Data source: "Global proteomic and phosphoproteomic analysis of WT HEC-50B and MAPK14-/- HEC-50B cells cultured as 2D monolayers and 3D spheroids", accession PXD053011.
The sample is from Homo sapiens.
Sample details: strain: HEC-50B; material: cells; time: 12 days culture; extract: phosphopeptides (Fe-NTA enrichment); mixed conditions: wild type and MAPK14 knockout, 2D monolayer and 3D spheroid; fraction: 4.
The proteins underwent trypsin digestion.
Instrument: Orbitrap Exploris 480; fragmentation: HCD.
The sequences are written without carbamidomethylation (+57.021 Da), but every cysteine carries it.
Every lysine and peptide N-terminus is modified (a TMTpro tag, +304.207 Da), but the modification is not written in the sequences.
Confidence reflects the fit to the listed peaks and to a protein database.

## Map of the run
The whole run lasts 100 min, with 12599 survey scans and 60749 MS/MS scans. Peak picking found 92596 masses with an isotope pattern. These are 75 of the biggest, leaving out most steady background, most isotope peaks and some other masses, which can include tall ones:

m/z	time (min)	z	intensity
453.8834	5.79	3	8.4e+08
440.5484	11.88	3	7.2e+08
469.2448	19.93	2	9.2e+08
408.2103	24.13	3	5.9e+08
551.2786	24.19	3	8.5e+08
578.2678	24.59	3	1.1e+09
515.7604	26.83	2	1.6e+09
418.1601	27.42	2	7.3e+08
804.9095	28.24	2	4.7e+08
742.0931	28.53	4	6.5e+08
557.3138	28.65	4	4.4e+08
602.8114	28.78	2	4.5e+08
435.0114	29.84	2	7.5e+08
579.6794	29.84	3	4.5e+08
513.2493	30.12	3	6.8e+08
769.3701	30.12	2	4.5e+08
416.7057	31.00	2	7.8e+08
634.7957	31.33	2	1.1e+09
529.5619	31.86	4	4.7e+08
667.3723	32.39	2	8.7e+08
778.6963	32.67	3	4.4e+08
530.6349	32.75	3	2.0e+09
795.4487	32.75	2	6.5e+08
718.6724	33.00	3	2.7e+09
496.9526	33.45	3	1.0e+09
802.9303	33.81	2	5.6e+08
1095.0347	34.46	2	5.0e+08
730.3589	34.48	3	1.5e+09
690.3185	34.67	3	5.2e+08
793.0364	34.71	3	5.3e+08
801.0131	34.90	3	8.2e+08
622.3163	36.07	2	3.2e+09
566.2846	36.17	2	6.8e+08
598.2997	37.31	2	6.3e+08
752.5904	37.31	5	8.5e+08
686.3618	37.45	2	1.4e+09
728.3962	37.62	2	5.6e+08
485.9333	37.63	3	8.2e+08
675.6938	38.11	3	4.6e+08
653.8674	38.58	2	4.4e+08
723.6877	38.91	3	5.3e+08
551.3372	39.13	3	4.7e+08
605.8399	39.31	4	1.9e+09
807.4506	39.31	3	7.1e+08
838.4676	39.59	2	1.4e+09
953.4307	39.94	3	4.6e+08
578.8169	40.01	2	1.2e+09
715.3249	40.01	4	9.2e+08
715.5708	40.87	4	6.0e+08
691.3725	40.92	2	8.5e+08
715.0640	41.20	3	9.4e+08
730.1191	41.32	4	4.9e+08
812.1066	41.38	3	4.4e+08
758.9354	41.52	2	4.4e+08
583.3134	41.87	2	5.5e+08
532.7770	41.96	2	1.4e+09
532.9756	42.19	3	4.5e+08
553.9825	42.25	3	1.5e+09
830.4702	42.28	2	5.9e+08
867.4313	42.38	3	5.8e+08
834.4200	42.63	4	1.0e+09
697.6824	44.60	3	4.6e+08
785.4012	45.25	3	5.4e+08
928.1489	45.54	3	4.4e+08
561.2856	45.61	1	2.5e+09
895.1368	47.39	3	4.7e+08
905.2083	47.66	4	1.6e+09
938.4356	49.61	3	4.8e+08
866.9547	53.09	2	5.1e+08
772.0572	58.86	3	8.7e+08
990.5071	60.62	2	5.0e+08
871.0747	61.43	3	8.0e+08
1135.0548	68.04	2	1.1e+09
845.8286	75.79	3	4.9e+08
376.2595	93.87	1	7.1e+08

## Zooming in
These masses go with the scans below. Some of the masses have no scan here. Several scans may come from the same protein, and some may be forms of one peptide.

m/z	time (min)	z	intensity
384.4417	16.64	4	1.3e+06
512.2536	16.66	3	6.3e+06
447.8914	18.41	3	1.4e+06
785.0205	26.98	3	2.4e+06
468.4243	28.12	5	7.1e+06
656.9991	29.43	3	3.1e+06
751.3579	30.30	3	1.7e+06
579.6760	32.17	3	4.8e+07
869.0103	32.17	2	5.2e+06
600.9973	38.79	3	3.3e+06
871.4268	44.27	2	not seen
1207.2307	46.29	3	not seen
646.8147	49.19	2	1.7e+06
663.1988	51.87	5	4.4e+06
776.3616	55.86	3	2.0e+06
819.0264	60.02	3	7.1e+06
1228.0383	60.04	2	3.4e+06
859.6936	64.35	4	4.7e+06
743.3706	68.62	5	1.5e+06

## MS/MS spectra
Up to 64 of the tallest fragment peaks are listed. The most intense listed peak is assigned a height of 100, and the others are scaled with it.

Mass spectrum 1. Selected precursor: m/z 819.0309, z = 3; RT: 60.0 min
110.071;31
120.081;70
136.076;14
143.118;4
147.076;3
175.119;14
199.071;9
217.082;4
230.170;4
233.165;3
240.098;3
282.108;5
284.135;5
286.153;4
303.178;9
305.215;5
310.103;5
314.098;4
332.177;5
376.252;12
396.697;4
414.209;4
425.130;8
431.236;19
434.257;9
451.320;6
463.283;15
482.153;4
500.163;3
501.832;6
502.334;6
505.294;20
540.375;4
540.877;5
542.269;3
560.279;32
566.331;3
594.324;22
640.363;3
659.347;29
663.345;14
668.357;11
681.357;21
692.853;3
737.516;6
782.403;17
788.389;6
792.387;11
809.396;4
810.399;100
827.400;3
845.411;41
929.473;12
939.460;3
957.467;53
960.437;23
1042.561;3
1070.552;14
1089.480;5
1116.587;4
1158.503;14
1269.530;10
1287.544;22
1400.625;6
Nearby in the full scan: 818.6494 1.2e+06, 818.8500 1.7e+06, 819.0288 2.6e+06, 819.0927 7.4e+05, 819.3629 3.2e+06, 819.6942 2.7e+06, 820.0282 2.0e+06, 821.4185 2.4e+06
Labelled peaks: 120.081 -> Imm-F, 175.119 -> y1, 199.071 -> SE-18 internal, 217.082 -> SE internal, 286.153 -> y2-17, 303.178 -> y2, 305.215 -> cleaved tag, 376.252 -> b1, 414.209 -> y3-17, 431.236 -> y3, 463.283 -> b2, 542.269 -> y4-18, 560.279 -> y4, 566.331 -> a3, 594.324 -> b3, 659.347 -> y5, 663.345 -> b4-18, 681.357 -> b4, 782.403 -> a5, 788.389 -> y6, 792.387 -> b5-18, 810.399 -> b5, 827.400 -> y7-18, 845.411 -> y7, 929.473 -> a6, 939.460 -> b6-18, 957.467 -> b6, 960.437 -> y8, 1042.561 -> a7, 1070.552 -> b7, 1089.480 -> y9, 1158.503 -> y10-98, 1287.544 -> y11-98, 1400.625 -> y12-98
Ranked matches:
1) ASMSEFLES(ph)EDGEVEQQR [secure, 99%]
Protein: Polycomb protein SUZ12 (SUZ12, Q15022)

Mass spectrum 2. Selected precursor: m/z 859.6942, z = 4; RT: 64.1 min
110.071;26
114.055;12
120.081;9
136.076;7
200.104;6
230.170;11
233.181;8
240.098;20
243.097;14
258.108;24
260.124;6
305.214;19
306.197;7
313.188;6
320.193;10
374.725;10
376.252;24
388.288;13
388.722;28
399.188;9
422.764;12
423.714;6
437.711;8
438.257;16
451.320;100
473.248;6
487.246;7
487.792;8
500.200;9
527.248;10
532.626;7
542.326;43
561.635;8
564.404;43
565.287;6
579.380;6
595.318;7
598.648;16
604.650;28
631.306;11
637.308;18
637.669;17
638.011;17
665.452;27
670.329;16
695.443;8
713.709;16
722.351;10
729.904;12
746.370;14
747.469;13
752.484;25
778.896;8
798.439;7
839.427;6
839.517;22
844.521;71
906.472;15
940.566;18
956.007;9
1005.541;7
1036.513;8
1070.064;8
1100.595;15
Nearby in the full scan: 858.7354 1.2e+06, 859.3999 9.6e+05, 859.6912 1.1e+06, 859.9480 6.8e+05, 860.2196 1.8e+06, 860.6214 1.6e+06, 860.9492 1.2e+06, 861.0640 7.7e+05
Labelled peaks: 110.071 -> Imm-H, 240.098 -> QE-18 internal, 258.108 -> QE internal, 305.214 -> cleaved tag, 376.252 -> b1, 388.722 -> b5-98^2, 437.711 -> b5^2, 438.257 -> b6-98^2, 451.320 -> y1, 487.246 -> b6^2, 487.792 -> b7-98^2, 542.326 -> b3-98, 564.404 -> y2, 565.287 -> b12^3, 637.308 -> b14^3, 665.452 -> y3, 670.329 -> b15^3, 722.351 -> b10^2, 729.904 -> b11-98^2, 746.370 -> b17^3, 752.484 -> y4, 778.896 -> b11^2, 798.439 -> b12-98^2, 839.517 -> y5, 906.472 -> b14-98^2, 940.566 -> y6, 956.007 -> b15-98^2, 1005.541 -> b16-98^2, 1070.064 -> b17-98^2, 1100.595 -> y7
Ranked matches:
1) APS(ph)PHVVQENLHSEVVEVCTSSTLK [secure, 99%]
Protein: E3 ubiquitin-protein ligase MYCBP2 (MYCBP2, O75592)

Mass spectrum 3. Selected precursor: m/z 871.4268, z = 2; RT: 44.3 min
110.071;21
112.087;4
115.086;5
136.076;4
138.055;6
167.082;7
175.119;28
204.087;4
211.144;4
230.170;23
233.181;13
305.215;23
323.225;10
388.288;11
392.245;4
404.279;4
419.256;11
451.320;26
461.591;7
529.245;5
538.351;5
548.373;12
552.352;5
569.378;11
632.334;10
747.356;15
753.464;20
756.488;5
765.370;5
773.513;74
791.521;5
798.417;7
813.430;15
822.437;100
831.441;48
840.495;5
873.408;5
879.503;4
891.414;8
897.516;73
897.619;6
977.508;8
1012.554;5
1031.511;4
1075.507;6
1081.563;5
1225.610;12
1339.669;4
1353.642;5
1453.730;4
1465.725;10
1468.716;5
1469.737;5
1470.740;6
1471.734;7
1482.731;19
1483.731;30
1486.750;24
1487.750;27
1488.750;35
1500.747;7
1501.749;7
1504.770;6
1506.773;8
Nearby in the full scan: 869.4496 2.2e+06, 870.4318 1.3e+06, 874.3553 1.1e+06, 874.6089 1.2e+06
Labelled peaks: 112.087 -> Imm-R-17, 175.119 -> y1, 305.215 -> cleaved tag, 419.256 -> b1, 552.352 -> y5-17, 569.378 -> y5, 632.334 -> b4-98, 747.356 -> b5-98, 753.464 -> y7, 822.437 -> precursor-98^2, 840.495 -> y8, 879.503 -> y9-18, 891.414 -> b7-98, 897.516 -> y9, 1075.507 -> b9-98, 1081.563 -> y11-98, 1225.610 -> y13-98
Ranked matches:
1) NSGS(ph)DGSPSPLLAR [probable, 90%]
2) NS(ph)GSDGSPSPLLAR [outside chance, 5%]
Protein: Nck-associated protein 5-like (NCKAP5L, Q9HCH0)

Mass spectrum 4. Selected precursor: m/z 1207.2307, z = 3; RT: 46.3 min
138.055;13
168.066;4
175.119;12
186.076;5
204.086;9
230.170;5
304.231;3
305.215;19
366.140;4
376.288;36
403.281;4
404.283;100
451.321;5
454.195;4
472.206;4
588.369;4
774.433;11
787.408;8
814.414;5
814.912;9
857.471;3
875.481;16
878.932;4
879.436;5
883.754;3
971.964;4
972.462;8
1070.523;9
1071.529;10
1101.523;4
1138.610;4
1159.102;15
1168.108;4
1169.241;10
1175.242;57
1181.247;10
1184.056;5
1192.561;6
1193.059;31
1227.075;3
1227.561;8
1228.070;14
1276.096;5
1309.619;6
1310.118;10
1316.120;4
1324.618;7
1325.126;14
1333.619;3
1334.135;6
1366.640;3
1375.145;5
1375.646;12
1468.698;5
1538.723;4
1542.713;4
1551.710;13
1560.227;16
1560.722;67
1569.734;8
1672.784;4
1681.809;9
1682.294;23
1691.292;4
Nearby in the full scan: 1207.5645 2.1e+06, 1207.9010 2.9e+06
Labelled peaks: 175.119 -> y1, 305.215 -> cleaved tag, 376.288 -> a1, 404.283 -> b1, 472.206 -> PSGET internal, 588.369 -> b3, 774.433 -> b5, 787.408 -> y8, 814.414 -> y17^2, 814.912 -> y17^2 iso1, 857.471 -> b6-18, 875.481 -> b6, 878.932 -> y18^2, 879.436 -> y18^2 iso1, 971.964 -> y20^2, 972.462 -> y20^2 iso1, 1070.523 -> y11, 1071.529 -> y11 iso1, 1138.610 -> b9-98, 1192.561 -> y24^2, 1227.075 -> y25-98^2
Ranked matches:
1) VPSGETPPS(ph)PSQEGEEGSGLSRPGEAGLGGQER [probable, 90%]
Protein: Zinc finger protein 219 (ZNF219, Q9P2Y4)

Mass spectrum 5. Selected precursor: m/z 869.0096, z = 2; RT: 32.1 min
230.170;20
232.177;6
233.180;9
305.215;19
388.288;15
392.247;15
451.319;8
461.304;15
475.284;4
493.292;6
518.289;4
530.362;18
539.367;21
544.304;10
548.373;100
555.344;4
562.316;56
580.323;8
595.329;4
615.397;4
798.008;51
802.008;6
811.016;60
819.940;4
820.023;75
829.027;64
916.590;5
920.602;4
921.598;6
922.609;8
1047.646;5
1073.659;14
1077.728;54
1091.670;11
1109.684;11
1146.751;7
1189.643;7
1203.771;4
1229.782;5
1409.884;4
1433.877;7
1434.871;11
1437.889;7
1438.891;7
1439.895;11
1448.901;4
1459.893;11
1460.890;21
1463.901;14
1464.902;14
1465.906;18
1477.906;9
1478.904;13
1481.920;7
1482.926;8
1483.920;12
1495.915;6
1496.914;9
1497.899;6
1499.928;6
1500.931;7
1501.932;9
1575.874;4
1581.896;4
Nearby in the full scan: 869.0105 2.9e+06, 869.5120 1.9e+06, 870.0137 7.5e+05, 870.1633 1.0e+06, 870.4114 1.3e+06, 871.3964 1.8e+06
Labelled peaks: 305.215 -> cleaved tag, 392.247 -> b1, 451.319 -> y1, 475.284 -> b2-18, 493.292 -> b2, 530.362 -> y2-18, 539.367 -> y4^2, 548.373 -> y2, 562.316 -> b3-98, 595.329 -> b5^2, 820.023 -> precursor-98^2, 1077.728 -> y4, 1091.670 -> b5-98, 1146.751 -> y5-98, 1189.643 -> b5
Ranked matches:
1) STS(ph)PKPK [secure, 99%]
Protein: E3 ubiquitin-protein ligase MYCBP2 (MYCBP2, O75592)

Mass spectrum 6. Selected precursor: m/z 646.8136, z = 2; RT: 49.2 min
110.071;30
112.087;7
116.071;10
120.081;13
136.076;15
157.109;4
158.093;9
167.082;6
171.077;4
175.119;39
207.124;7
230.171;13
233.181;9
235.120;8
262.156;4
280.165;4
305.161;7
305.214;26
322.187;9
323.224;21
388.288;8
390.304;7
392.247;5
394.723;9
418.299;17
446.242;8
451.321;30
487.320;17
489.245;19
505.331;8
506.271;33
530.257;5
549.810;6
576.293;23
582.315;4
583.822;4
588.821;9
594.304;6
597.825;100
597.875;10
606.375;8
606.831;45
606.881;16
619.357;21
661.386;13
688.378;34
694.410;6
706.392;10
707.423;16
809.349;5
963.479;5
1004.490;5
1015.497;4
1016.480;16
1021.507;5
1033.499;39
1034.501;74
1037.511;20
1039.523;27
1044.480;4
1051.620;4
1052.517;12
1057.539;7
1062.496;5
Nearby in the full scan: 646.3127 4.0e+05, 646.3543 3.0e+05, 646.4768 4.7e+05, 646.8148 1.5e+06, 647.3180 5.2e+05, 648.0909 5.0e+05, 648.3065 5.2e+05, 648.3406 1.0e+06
Labelled peaks: 112.087 -> Imm-R-17, 120.081 -> Imm-F, 157.109 -> y1-18, 158.093 -> y1-17, 175.119 -> y1, 305.161 -> y2-17, 305.214 -> cleaved tag, 322.187 -> y2, 392.247 -> b1, 489.245 -> y4-17, 506.271 -> y4, 576.293 -> b3-98, 597.825 -> precursor-98^2, 619.357 -> y5, 688.378 -> y6-98
Ranked matches:
1) SDS(ph)LPSFR [probable, 95%]
Protein: Microtubule-associated serine/threonine-protein kinase 4 (MAST4, O15021)

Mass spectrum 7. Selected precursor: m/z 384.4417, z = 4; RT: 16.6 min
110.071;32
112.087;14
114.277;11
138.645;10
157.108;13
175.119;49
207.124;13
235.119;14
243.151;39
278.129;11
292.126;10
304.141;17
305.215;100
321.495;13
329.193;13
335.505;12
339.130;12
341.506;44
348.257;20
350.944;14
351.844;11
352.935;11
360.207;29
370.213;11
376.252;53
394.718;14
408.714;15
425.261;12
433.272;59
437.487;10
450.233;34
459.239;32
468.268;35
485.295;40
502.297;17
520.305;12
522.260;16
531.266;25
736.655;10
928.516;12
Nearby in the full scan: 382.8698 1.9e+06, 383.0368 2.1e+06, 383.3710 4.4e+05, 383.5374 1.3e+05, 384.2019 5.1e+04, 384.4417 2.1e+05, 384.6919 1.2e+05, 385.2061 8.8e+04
Labelled peaks: 110.071 -> Imm-H, 112.087 -> Imm-R-17, 157.108 -> y1-18, 175.119 -> y1, 207.124 -> PH-28 internal, 235.119 -> PH internal, 243.151 -> y4^2, 305.215 -> cleaved tag, 348.257 -> a1, 360.207 -> y6^2, 376.252 -> b1, 394.718 -> y7-98^2, 433.272 -> b2, 459.239 -> y8-98^2, 468.268 -> y4-17, 485.295 -> y4, 502.297 -> b3-18, 520.305 -> b3, 531.266 -> y10-98^2
Ranked matches:
1) AGSES(ph)PHPGRR [secure, 99%]
Protein: Nck-associated protein 5-like (NCKAP5L, Q9HCH0)

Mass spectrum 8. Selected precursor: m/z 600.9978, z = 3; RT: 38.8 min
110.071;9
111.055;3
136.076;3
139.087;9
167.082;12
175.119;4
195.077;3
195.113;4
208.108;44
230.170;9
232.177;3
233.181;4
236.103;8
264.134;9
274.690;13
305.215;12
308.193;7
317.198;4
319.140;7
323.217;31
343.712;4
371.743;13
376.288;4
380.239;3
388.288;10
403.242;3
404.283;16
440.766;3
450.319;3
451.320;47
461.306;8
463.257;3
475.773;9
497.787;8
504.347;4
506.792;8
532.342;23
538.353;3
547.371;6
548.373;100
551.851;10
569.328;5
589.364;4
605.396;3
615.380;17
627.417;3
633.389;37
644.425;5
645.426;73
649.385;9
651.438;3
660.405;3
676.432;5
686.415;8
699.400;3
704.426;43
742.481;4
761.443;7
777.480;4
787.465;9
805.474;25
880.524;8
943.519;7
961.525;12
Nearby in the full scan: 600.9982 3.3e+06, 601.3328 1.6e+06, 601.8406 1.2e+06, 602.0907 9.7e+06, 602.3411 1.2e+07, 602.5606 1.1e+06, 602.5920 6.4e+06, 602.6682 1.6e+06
Labelled peaks: 195.113 -> PP internal, 274.690 -> y2^2, 305.215 -> cleaved tag, 323.217 -> y3^2, 371.743 -> y4^2, 376.288 -> a1, 404.283 -> b1, 451.320 -> y1, 461.306 -> b2, 504.347 -> a3, 532.342 -> b3, 548.373 -> y2, 605.396 -> a4, 615.380 -> b4-18, 627.417 -> y3-18, 633.389 -> b4, 645.426 -> y3, 676.432 -> a5, 686.415 -> b5-18, 704.426 -> b5, 742.481 -> y4, 777.480 -> a6, 787.465 -> b6-18, 805.474 -> b6, 961.525 -> b8-98
Ranked matches:
1) VGATATSS(ph)PPPK [favoured, 80%]
2) VGATATS(ph)SPPPK [outside chance, 15%]
Protein: UAP56-interacting factor (FYTTD1, Q96QD9)

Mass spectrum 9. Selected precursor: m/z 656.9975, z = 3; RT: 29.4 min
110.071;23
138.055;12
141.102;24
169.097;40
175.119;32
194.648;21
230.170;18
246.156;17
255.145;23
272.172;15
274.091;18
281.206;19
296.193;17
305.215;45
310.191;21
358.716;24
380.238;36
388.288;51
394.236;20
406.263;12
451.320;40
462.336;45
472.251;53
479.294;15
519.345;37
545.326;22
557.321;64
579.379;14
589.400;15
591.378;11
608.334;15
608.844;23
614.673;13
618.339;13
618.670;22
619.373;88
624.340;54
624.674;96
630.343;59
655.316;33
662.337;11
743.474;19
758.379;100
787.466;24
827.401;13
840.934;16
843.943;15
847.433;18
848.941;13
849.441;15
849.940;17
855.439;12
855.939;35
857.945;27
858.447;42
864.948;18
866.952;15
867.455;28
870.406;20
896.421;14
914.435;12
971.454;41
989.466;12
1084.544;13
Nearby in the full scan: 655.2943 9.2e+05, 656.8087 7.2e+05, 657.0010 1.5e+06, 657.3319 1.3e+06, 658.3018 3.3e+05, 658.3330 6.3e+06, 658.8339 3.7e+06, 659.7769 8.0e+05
Labelled peaks: 175.119 -> y1, 255.145 -> y2-17, 272.172 -> y2, 305.215 -> cleaved tag, 406.263 -> b1, 479.294 -> b6^2, 519.345 -> b2, 557.321 -> b8-98^2, 624.340 -> precursor-98^3, 624.674 -> precursor-98^3 iso1, 758.379 -> y8, 827.401 -> y9-98, 914.435 -> y10-98
Ranked matches:
1) TLPANRSS(ph)PSGASSPR [probable, 85%]
Protein: E3 ubiquitin-protein ligase MYCBP2 (MYCBP2, O75592)

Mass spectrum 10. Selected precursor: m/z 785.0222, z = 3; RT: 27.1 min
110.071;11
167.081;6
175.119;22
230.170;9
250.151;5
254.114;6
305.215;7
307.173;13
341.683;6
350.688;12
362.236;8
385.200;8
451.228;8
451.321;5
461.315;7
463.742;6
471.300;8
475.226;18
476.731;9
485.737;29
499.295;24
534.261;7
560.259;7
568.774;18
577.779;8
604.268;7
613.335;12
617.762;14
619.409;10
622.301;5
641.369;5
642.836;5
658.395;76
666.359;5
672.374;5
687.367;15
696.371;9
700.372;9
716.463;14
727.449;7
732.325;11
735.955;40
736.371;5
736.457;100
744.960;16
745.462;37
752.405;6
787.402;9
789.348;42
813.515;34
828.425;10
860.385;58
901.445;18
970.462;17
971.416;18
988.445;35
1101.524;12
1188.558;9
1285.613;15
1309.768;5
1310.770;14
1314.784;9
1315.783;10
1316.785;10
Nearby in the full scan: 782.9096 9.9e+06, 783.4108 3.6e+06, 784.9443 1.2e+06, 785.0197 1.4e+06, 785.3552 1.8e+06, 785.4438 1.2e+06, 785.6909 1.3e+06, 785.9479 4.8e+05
Labelled peaks: 110.071 -> Imm-H, 175.119 -> y1, 250.151 -> b2^2, 305.215 -> cleaved tag, 307.173 -> b3^2, 341.683 -> b4-18^2, 350.688 -> b4^2, 362.236 -> b1, 385.200 -> b5-18^2, 451.228 -> b6^2, 471.300 -> a2, 475.226 -> y5, 485.737 -> b7-98^2, 499.295 -> b2, 534.261 -> b8-98^2, 577.779 -> b9-98^2, 604.268 -> y6, 613.335 -> b3, 617.762 -> b9-18^2, 672.374 -> a4, 700.372 -> b4, 732.325 -> y8, 787.402 -> b5, 789.348 -> y9, 860.385 -> y10, 901.445 -> b6, 970.462 -> b7-98, 971.416 -> y11-17, 988.445 -> y11, 1101.524 -> y12, 1188.558 -> y13, 1285.613 -> y14
Ranked matches:
1) GHNSSNS(ph)PSLQAGGAEGAGDR [secure, 99%]
Protein: Isoform 6 of Ankyrin repeat and KH domain-containing protein 1 (ANKHD1, Q8IWZ3-6)

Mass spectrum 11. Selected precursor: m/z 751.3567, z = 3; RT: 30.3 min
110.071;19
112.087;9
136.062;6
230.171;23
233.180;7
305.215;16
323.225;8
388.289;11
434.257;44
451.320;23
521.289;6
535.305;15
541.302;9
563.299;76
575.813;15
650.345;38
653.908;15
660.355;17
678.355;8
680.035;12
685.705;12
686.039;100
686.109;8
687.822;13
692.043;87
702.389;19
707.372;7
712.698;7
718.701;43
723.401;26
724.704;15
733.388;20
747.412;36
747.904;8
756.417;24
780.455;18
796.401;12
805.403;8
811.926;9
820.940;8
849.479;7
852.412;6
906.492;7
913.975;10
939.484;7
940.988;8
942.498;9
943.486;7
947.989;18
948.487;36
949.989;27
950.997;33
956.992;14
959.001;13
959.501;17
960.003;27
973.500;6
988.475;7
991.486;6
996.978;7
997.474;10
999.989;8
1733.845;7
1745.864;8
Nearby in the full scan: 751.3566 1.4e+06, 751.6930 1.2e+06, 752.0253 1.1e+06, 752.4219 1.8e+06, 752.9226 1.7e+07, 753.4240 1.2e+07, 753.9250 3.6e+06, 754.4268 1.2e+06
Labelled peaks: 112.087 -> Imm-R-17, 305.215 -> cleaved tag, 434.257 -> b1, 451.320 -> y1, 535.305 -> a2, 541.302 -> b7^2, 563.299 -> b2, 575.813 -> b8-98^2, 660.355 -> b3, 687.822 -> b10-98^2, 718.701 -> precursor-98^3, 780.455 -> y6, 796.401 -> y14-98^2, 849.479 -> y7-98, 906.492 -> y8-98
Ranked matches:
1) EEPPPARS(ph)GS(ph)GGGSAK [secure, 98%]
Protein: Serine/threonine-protein kinase WNK1 (WNK1, Q9H4A3)

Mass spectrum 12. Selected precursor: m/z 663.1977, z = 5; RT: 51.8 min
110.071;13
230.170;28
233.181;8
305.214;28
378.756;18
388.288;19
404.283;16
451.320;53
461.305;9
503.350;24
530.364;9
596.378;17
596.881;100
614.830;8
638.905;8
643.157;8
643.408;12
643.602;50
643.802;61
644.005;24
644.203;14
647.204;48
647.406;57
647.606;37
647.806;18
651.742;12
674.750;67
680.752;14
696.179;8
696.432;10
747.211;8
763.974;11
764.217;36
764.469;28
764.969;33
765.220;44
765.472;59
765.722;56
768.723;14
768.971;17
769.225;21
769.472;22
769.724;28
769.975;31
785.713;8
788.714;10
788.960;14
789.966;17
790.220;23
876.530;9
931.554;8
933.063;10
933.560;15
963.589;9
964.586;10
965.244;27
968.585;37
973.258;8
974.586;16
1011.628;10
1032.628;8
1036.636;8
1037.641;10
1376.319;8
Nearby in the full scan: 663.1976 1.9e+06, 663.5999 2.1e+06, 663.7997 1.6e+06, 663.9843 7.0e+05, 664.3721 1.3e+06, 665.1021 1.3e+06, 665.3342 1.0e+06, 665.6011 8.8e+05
Labelled peaks: 305.214 -> cleaved tag, 378.756 -> b4^2, 404.283 -> b1, 451.320 -> y1, 503.350 -> b2, 596.378 -> b9^2, 596.881 -> y5^2, 643.602 -> precursor-98^5, 643.802 -> precursor-98^5 iso1, 644.005 -> precursor-98^5 iso2, 644.203 -> precursor-98^5 iso3, 651.742 -> b13^3, 696.432 -> b11^2, 964.586 -> b7-17, 1011.628 -> b14-98^2
Ranked matches:
1) VVPRPGAPLVTKES(ph)PKPDK [probable, 85%]
2) VVPRPGAPLVT(ph)KESPKPDK [outside chance, 5%]
Protein: Nck-associated protein 5-like (NCKAP5L, Q9HCH0)

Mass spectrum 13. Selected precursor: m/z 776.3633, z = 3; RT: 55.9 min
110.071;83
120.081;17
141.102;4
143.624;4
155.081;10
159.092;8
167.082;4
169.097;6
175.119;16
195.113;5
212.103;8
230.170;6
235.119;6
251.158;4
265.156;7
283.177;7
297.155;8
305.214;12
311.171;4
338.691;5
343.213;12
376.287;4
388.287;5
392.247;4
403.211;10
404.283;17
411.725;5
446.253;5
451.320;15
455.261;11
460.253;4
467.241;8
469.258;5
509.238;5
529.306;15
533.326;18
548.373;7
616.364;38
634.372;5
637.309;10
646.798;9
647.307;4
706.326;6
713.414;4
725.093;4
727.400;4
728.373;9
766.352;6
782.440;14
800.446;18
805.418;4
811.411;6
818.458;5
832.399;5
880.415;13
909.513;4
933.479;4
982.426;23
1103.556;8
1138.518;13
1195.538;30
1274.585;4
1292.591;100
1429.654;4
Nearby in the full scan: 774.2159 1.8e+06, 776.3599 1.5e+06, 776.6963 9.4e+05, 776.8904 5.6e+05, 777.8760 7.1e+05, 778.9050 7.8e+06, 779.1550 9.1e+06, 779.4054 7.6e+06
Labelled peaks: 110.071 -> Imm-H, 120.081 -> Imm-F, 155.081 -> PG internal, 159.092 -> Imm-W, 175.119 -> y1, 212.103 -> PGG internal, 235.119 -> HP internal, 305.214 -> cleaved tag, 311.171 -> PGGV internal, 376.287 -> a1, 404.283 -> b1, 469.258 -> b6-98^2, 509.238 -> b6-18^2, 533.326 -> b2, 616.364 -> b3-98, 637.309 -> y4, 646.798 -> y11^2, 706.326 -> y12-18^2, 713.414 -> b4-98, 766.352 -> y5, 800.446 -> b5-98, 880.415 -> b5-18, 982.426 -> y7, 1138.518 -> y9, 1195.538 -> y10, 1274.585 -> y11-18, 1292.591 -> y11, 1429.654 -> y12
Ranked matches:
1) VET(ph)PSHPGGVSEEFWER [favoured, 75%]
2) VETPS(ph)HPGGVSEEFWER [outside chance, 20%]
Protein: Pre-mRNA-splicing factor ATP-dependent RNA helicase PRP16 (DHX38, Q92620)

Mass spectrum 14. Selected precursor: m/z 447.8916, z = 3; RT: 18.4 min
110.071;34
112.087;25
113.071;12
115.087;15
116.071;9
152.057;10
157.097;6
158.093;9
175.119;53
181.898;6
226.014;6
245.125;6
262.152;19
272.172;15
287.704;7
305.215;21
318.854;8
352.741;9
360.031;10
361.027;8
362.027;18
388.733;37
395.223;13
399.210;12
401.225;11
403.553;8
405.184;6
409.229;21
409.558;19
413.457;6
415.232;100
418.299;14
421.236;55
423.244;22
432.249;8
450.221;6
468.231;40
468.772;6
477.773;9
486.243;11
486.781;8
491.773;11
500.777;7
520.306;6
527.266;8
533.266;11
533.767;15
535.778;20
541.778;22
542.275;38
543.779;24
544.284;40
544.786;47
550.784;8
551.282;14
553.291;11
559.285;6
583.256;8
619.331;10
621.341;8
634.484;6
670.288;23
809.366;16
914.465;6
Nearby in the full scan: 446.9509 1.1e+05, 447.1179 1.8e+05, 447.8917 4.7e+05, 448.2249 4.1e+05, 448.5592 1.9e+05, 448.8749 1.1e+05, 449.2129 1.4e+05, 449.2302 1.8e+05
Labelled peaks: 110.071 -> Imm-H, 112.087 -> Imm-R-17, 158.093 -> y1-17, 175.119 -> y1, 245.125 -> y2-17, 262.152 -> y2, 287.704 -> b2^2, 305.215 -> cleaved tag, 388.733 -> b4^2, 399.210 -> y3, 415.232 -> precursor-98^3, 418.299 -> b1, 423.244 -> b5-98^2, 468.231 -> y4-98, 491.773 -> b6-98^2, 583.256 -> y5-98, 670.288 -> y6-98
Ranked matches:
1) LRSDS(ph)HSR [secure, 98%]
Protein: E3 ubiquitin-protein ligase MYCBP2 (MYCBP2, O75592)

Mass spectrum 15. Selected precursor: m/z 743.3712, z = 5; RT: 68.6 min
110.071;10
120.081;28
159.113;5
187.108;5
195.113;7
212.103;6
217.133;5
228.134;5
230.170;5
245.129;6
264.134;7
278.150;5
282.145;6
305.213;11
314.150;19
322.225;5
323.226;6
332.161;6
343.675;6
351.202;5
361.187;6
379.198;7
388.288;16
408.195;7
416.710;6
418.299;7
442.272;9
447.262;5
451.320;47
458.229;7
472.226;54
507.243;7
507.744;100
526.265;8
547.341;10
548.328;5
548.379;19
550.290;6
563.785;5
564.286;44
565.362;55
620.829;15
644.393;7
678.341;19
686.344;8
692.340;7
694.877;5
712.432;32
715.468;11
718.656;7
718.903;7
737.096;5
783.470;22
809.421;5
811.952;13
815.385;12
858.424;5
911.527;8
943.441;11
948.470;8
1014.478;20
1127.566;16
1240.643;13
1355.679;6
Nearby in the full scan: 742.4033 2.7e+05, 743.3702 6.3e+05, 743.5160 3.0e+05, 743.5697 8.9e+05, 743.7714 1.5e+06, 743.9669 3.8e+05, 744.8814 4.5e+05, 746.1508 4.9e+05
Labelled peaks: 110.071 -> Imm-H, 120.081 -> Imm-F, 159.113 -> SV-28 internal, 187.108 -> SV internal, 195.113 -> PP internal, 217.133 -> PF-28 internal, 228.134 -> VQ internal, 245.129 -> PF internal, 264.134 -> PPS-18 internal, 282.145 -> PPS internal, 305.213 -> cleaved tag, 314.150 -> SPF-18 internal, 332.161 -> SPF internal, 343.675 -> b3^2, 379.198 -> PPPS internal, 408.195 -> b4^2, 442.272 -> b1, 451.320 -> y1, 472.226 -> b5^2, 507.744 -> b6^2, 526.265 -> PPSPF internal, 564.286 -> b7^2, 565.362 -> y2, 620.829 -> b8^2, 678.341 -> b9^2, 686.344 -> b3, 712.432 -> y3, 783.470 -> y4, 811.952 -> y12^2, 815.385 -> b4, 911.527 -> y5, 943.441 -> b5, 1014.478 -> b6, 1127.566 -> b7, 1240.643 -> b8, 1355.679 -> b9
Ranked matches:
1) HEDEQALLDQNSQT(ph)PPPSPFSVQAFNK [uncertain, 55%]
2) HEDEQALLDQNS(ph)QTPPPSPFSVQAFNK [outside chance, 35%]
3) HEDEQALLDQNSQTPPPS(ph)PFSVQAFNK [outside chance, 5%]
Protein: E3 ubiquitin-protein ligase MYCBP2 (MYCBP2, O75592)

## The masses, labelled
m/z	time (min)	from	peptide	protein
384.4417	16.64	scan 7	AGSES(ph)PHPGRR	NCKAP5L
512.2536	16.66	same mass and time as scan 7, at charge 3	AGSES(ph)PHPGRR	NCKAP5L
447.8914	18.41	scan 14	LRSDS(ph)HSR	MYCBP2
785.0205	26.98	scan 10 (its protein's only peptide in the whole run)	GHNSSNS(ph)PSLQAGGAEGAGDR	ANKHD1 (rests on one peptide)
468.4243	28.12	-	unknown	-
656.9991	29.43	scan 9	TLPANRSS(ph)PSGASSPR	MYCBP2
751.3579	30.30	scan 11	EEPPPARS(ph)GS(ph)GGGSAK	WNK1
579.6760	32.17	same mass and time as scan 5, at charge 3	STS(ph)PKPK	MYCBP2
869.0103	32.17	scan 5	STS(ph)PKPK	MYCBP2
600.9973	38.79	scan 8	VGATATSS(ph)PPPK (site uncertain)	FYTTD1
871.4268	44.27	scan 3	NSGS(ph)DGSPSPLLAR (site uncertain)	NCKAP5L
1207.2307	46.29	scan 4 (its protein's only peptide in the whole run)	VPSGETPPS(ph)PSQEGEEGSGLSRPGEAGLGGQER	ZNF219 (rests on one peptide)
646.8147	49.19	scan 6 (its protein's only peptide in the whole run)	SDS(ph)LPSFR	MAST4 (rests on one peptide)
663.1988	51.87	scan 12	VVPRPGAPLVTKES(ph)PKPDK (site uncertain)	NCKAP5L
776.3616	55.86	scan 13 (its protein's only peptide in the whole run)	VET(ph)PSHPGGVSEEFWER (site uncertain)	DHX38 (rests on one peptide)
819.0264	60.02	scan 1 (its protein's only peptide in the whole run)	ASMSEFLES(ph)EDGEVEQQR	SUZ12 (rests on one peptide)
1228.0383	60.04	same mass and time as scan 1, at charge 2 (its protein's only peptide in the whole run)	ASMSEFLES(ph)EDGEVEQQR	SUZ12 (rests on one peptide)
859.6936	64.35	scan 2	APS(ph)PHVVQENLHSEVVEVCTSSTLK	MYCBP2
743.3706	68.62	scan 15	HEDEQALLDQNSQT(ph)PPPSPFSVQAFNK (site uncertain)	MYCBP2

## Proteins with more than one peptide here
- Scans 2, 5, 9, 14 and 15: 5 peptides of E3 ubiquitin-protein ligase MYCBP2 (MYCBP2, O75592). These scans cover residues 2670-2696, 2779-2786, 2826-2841, 2896-2902 and 2918-2942 of its 4678 residues.
- Scans 3, 7 and 12: 3 peptides of Nck-associated protein 5-like (NCKAP5L, Q9HCH0). These scans cover residues 490-503, 626-636 and 826-844 of its 1334 residues.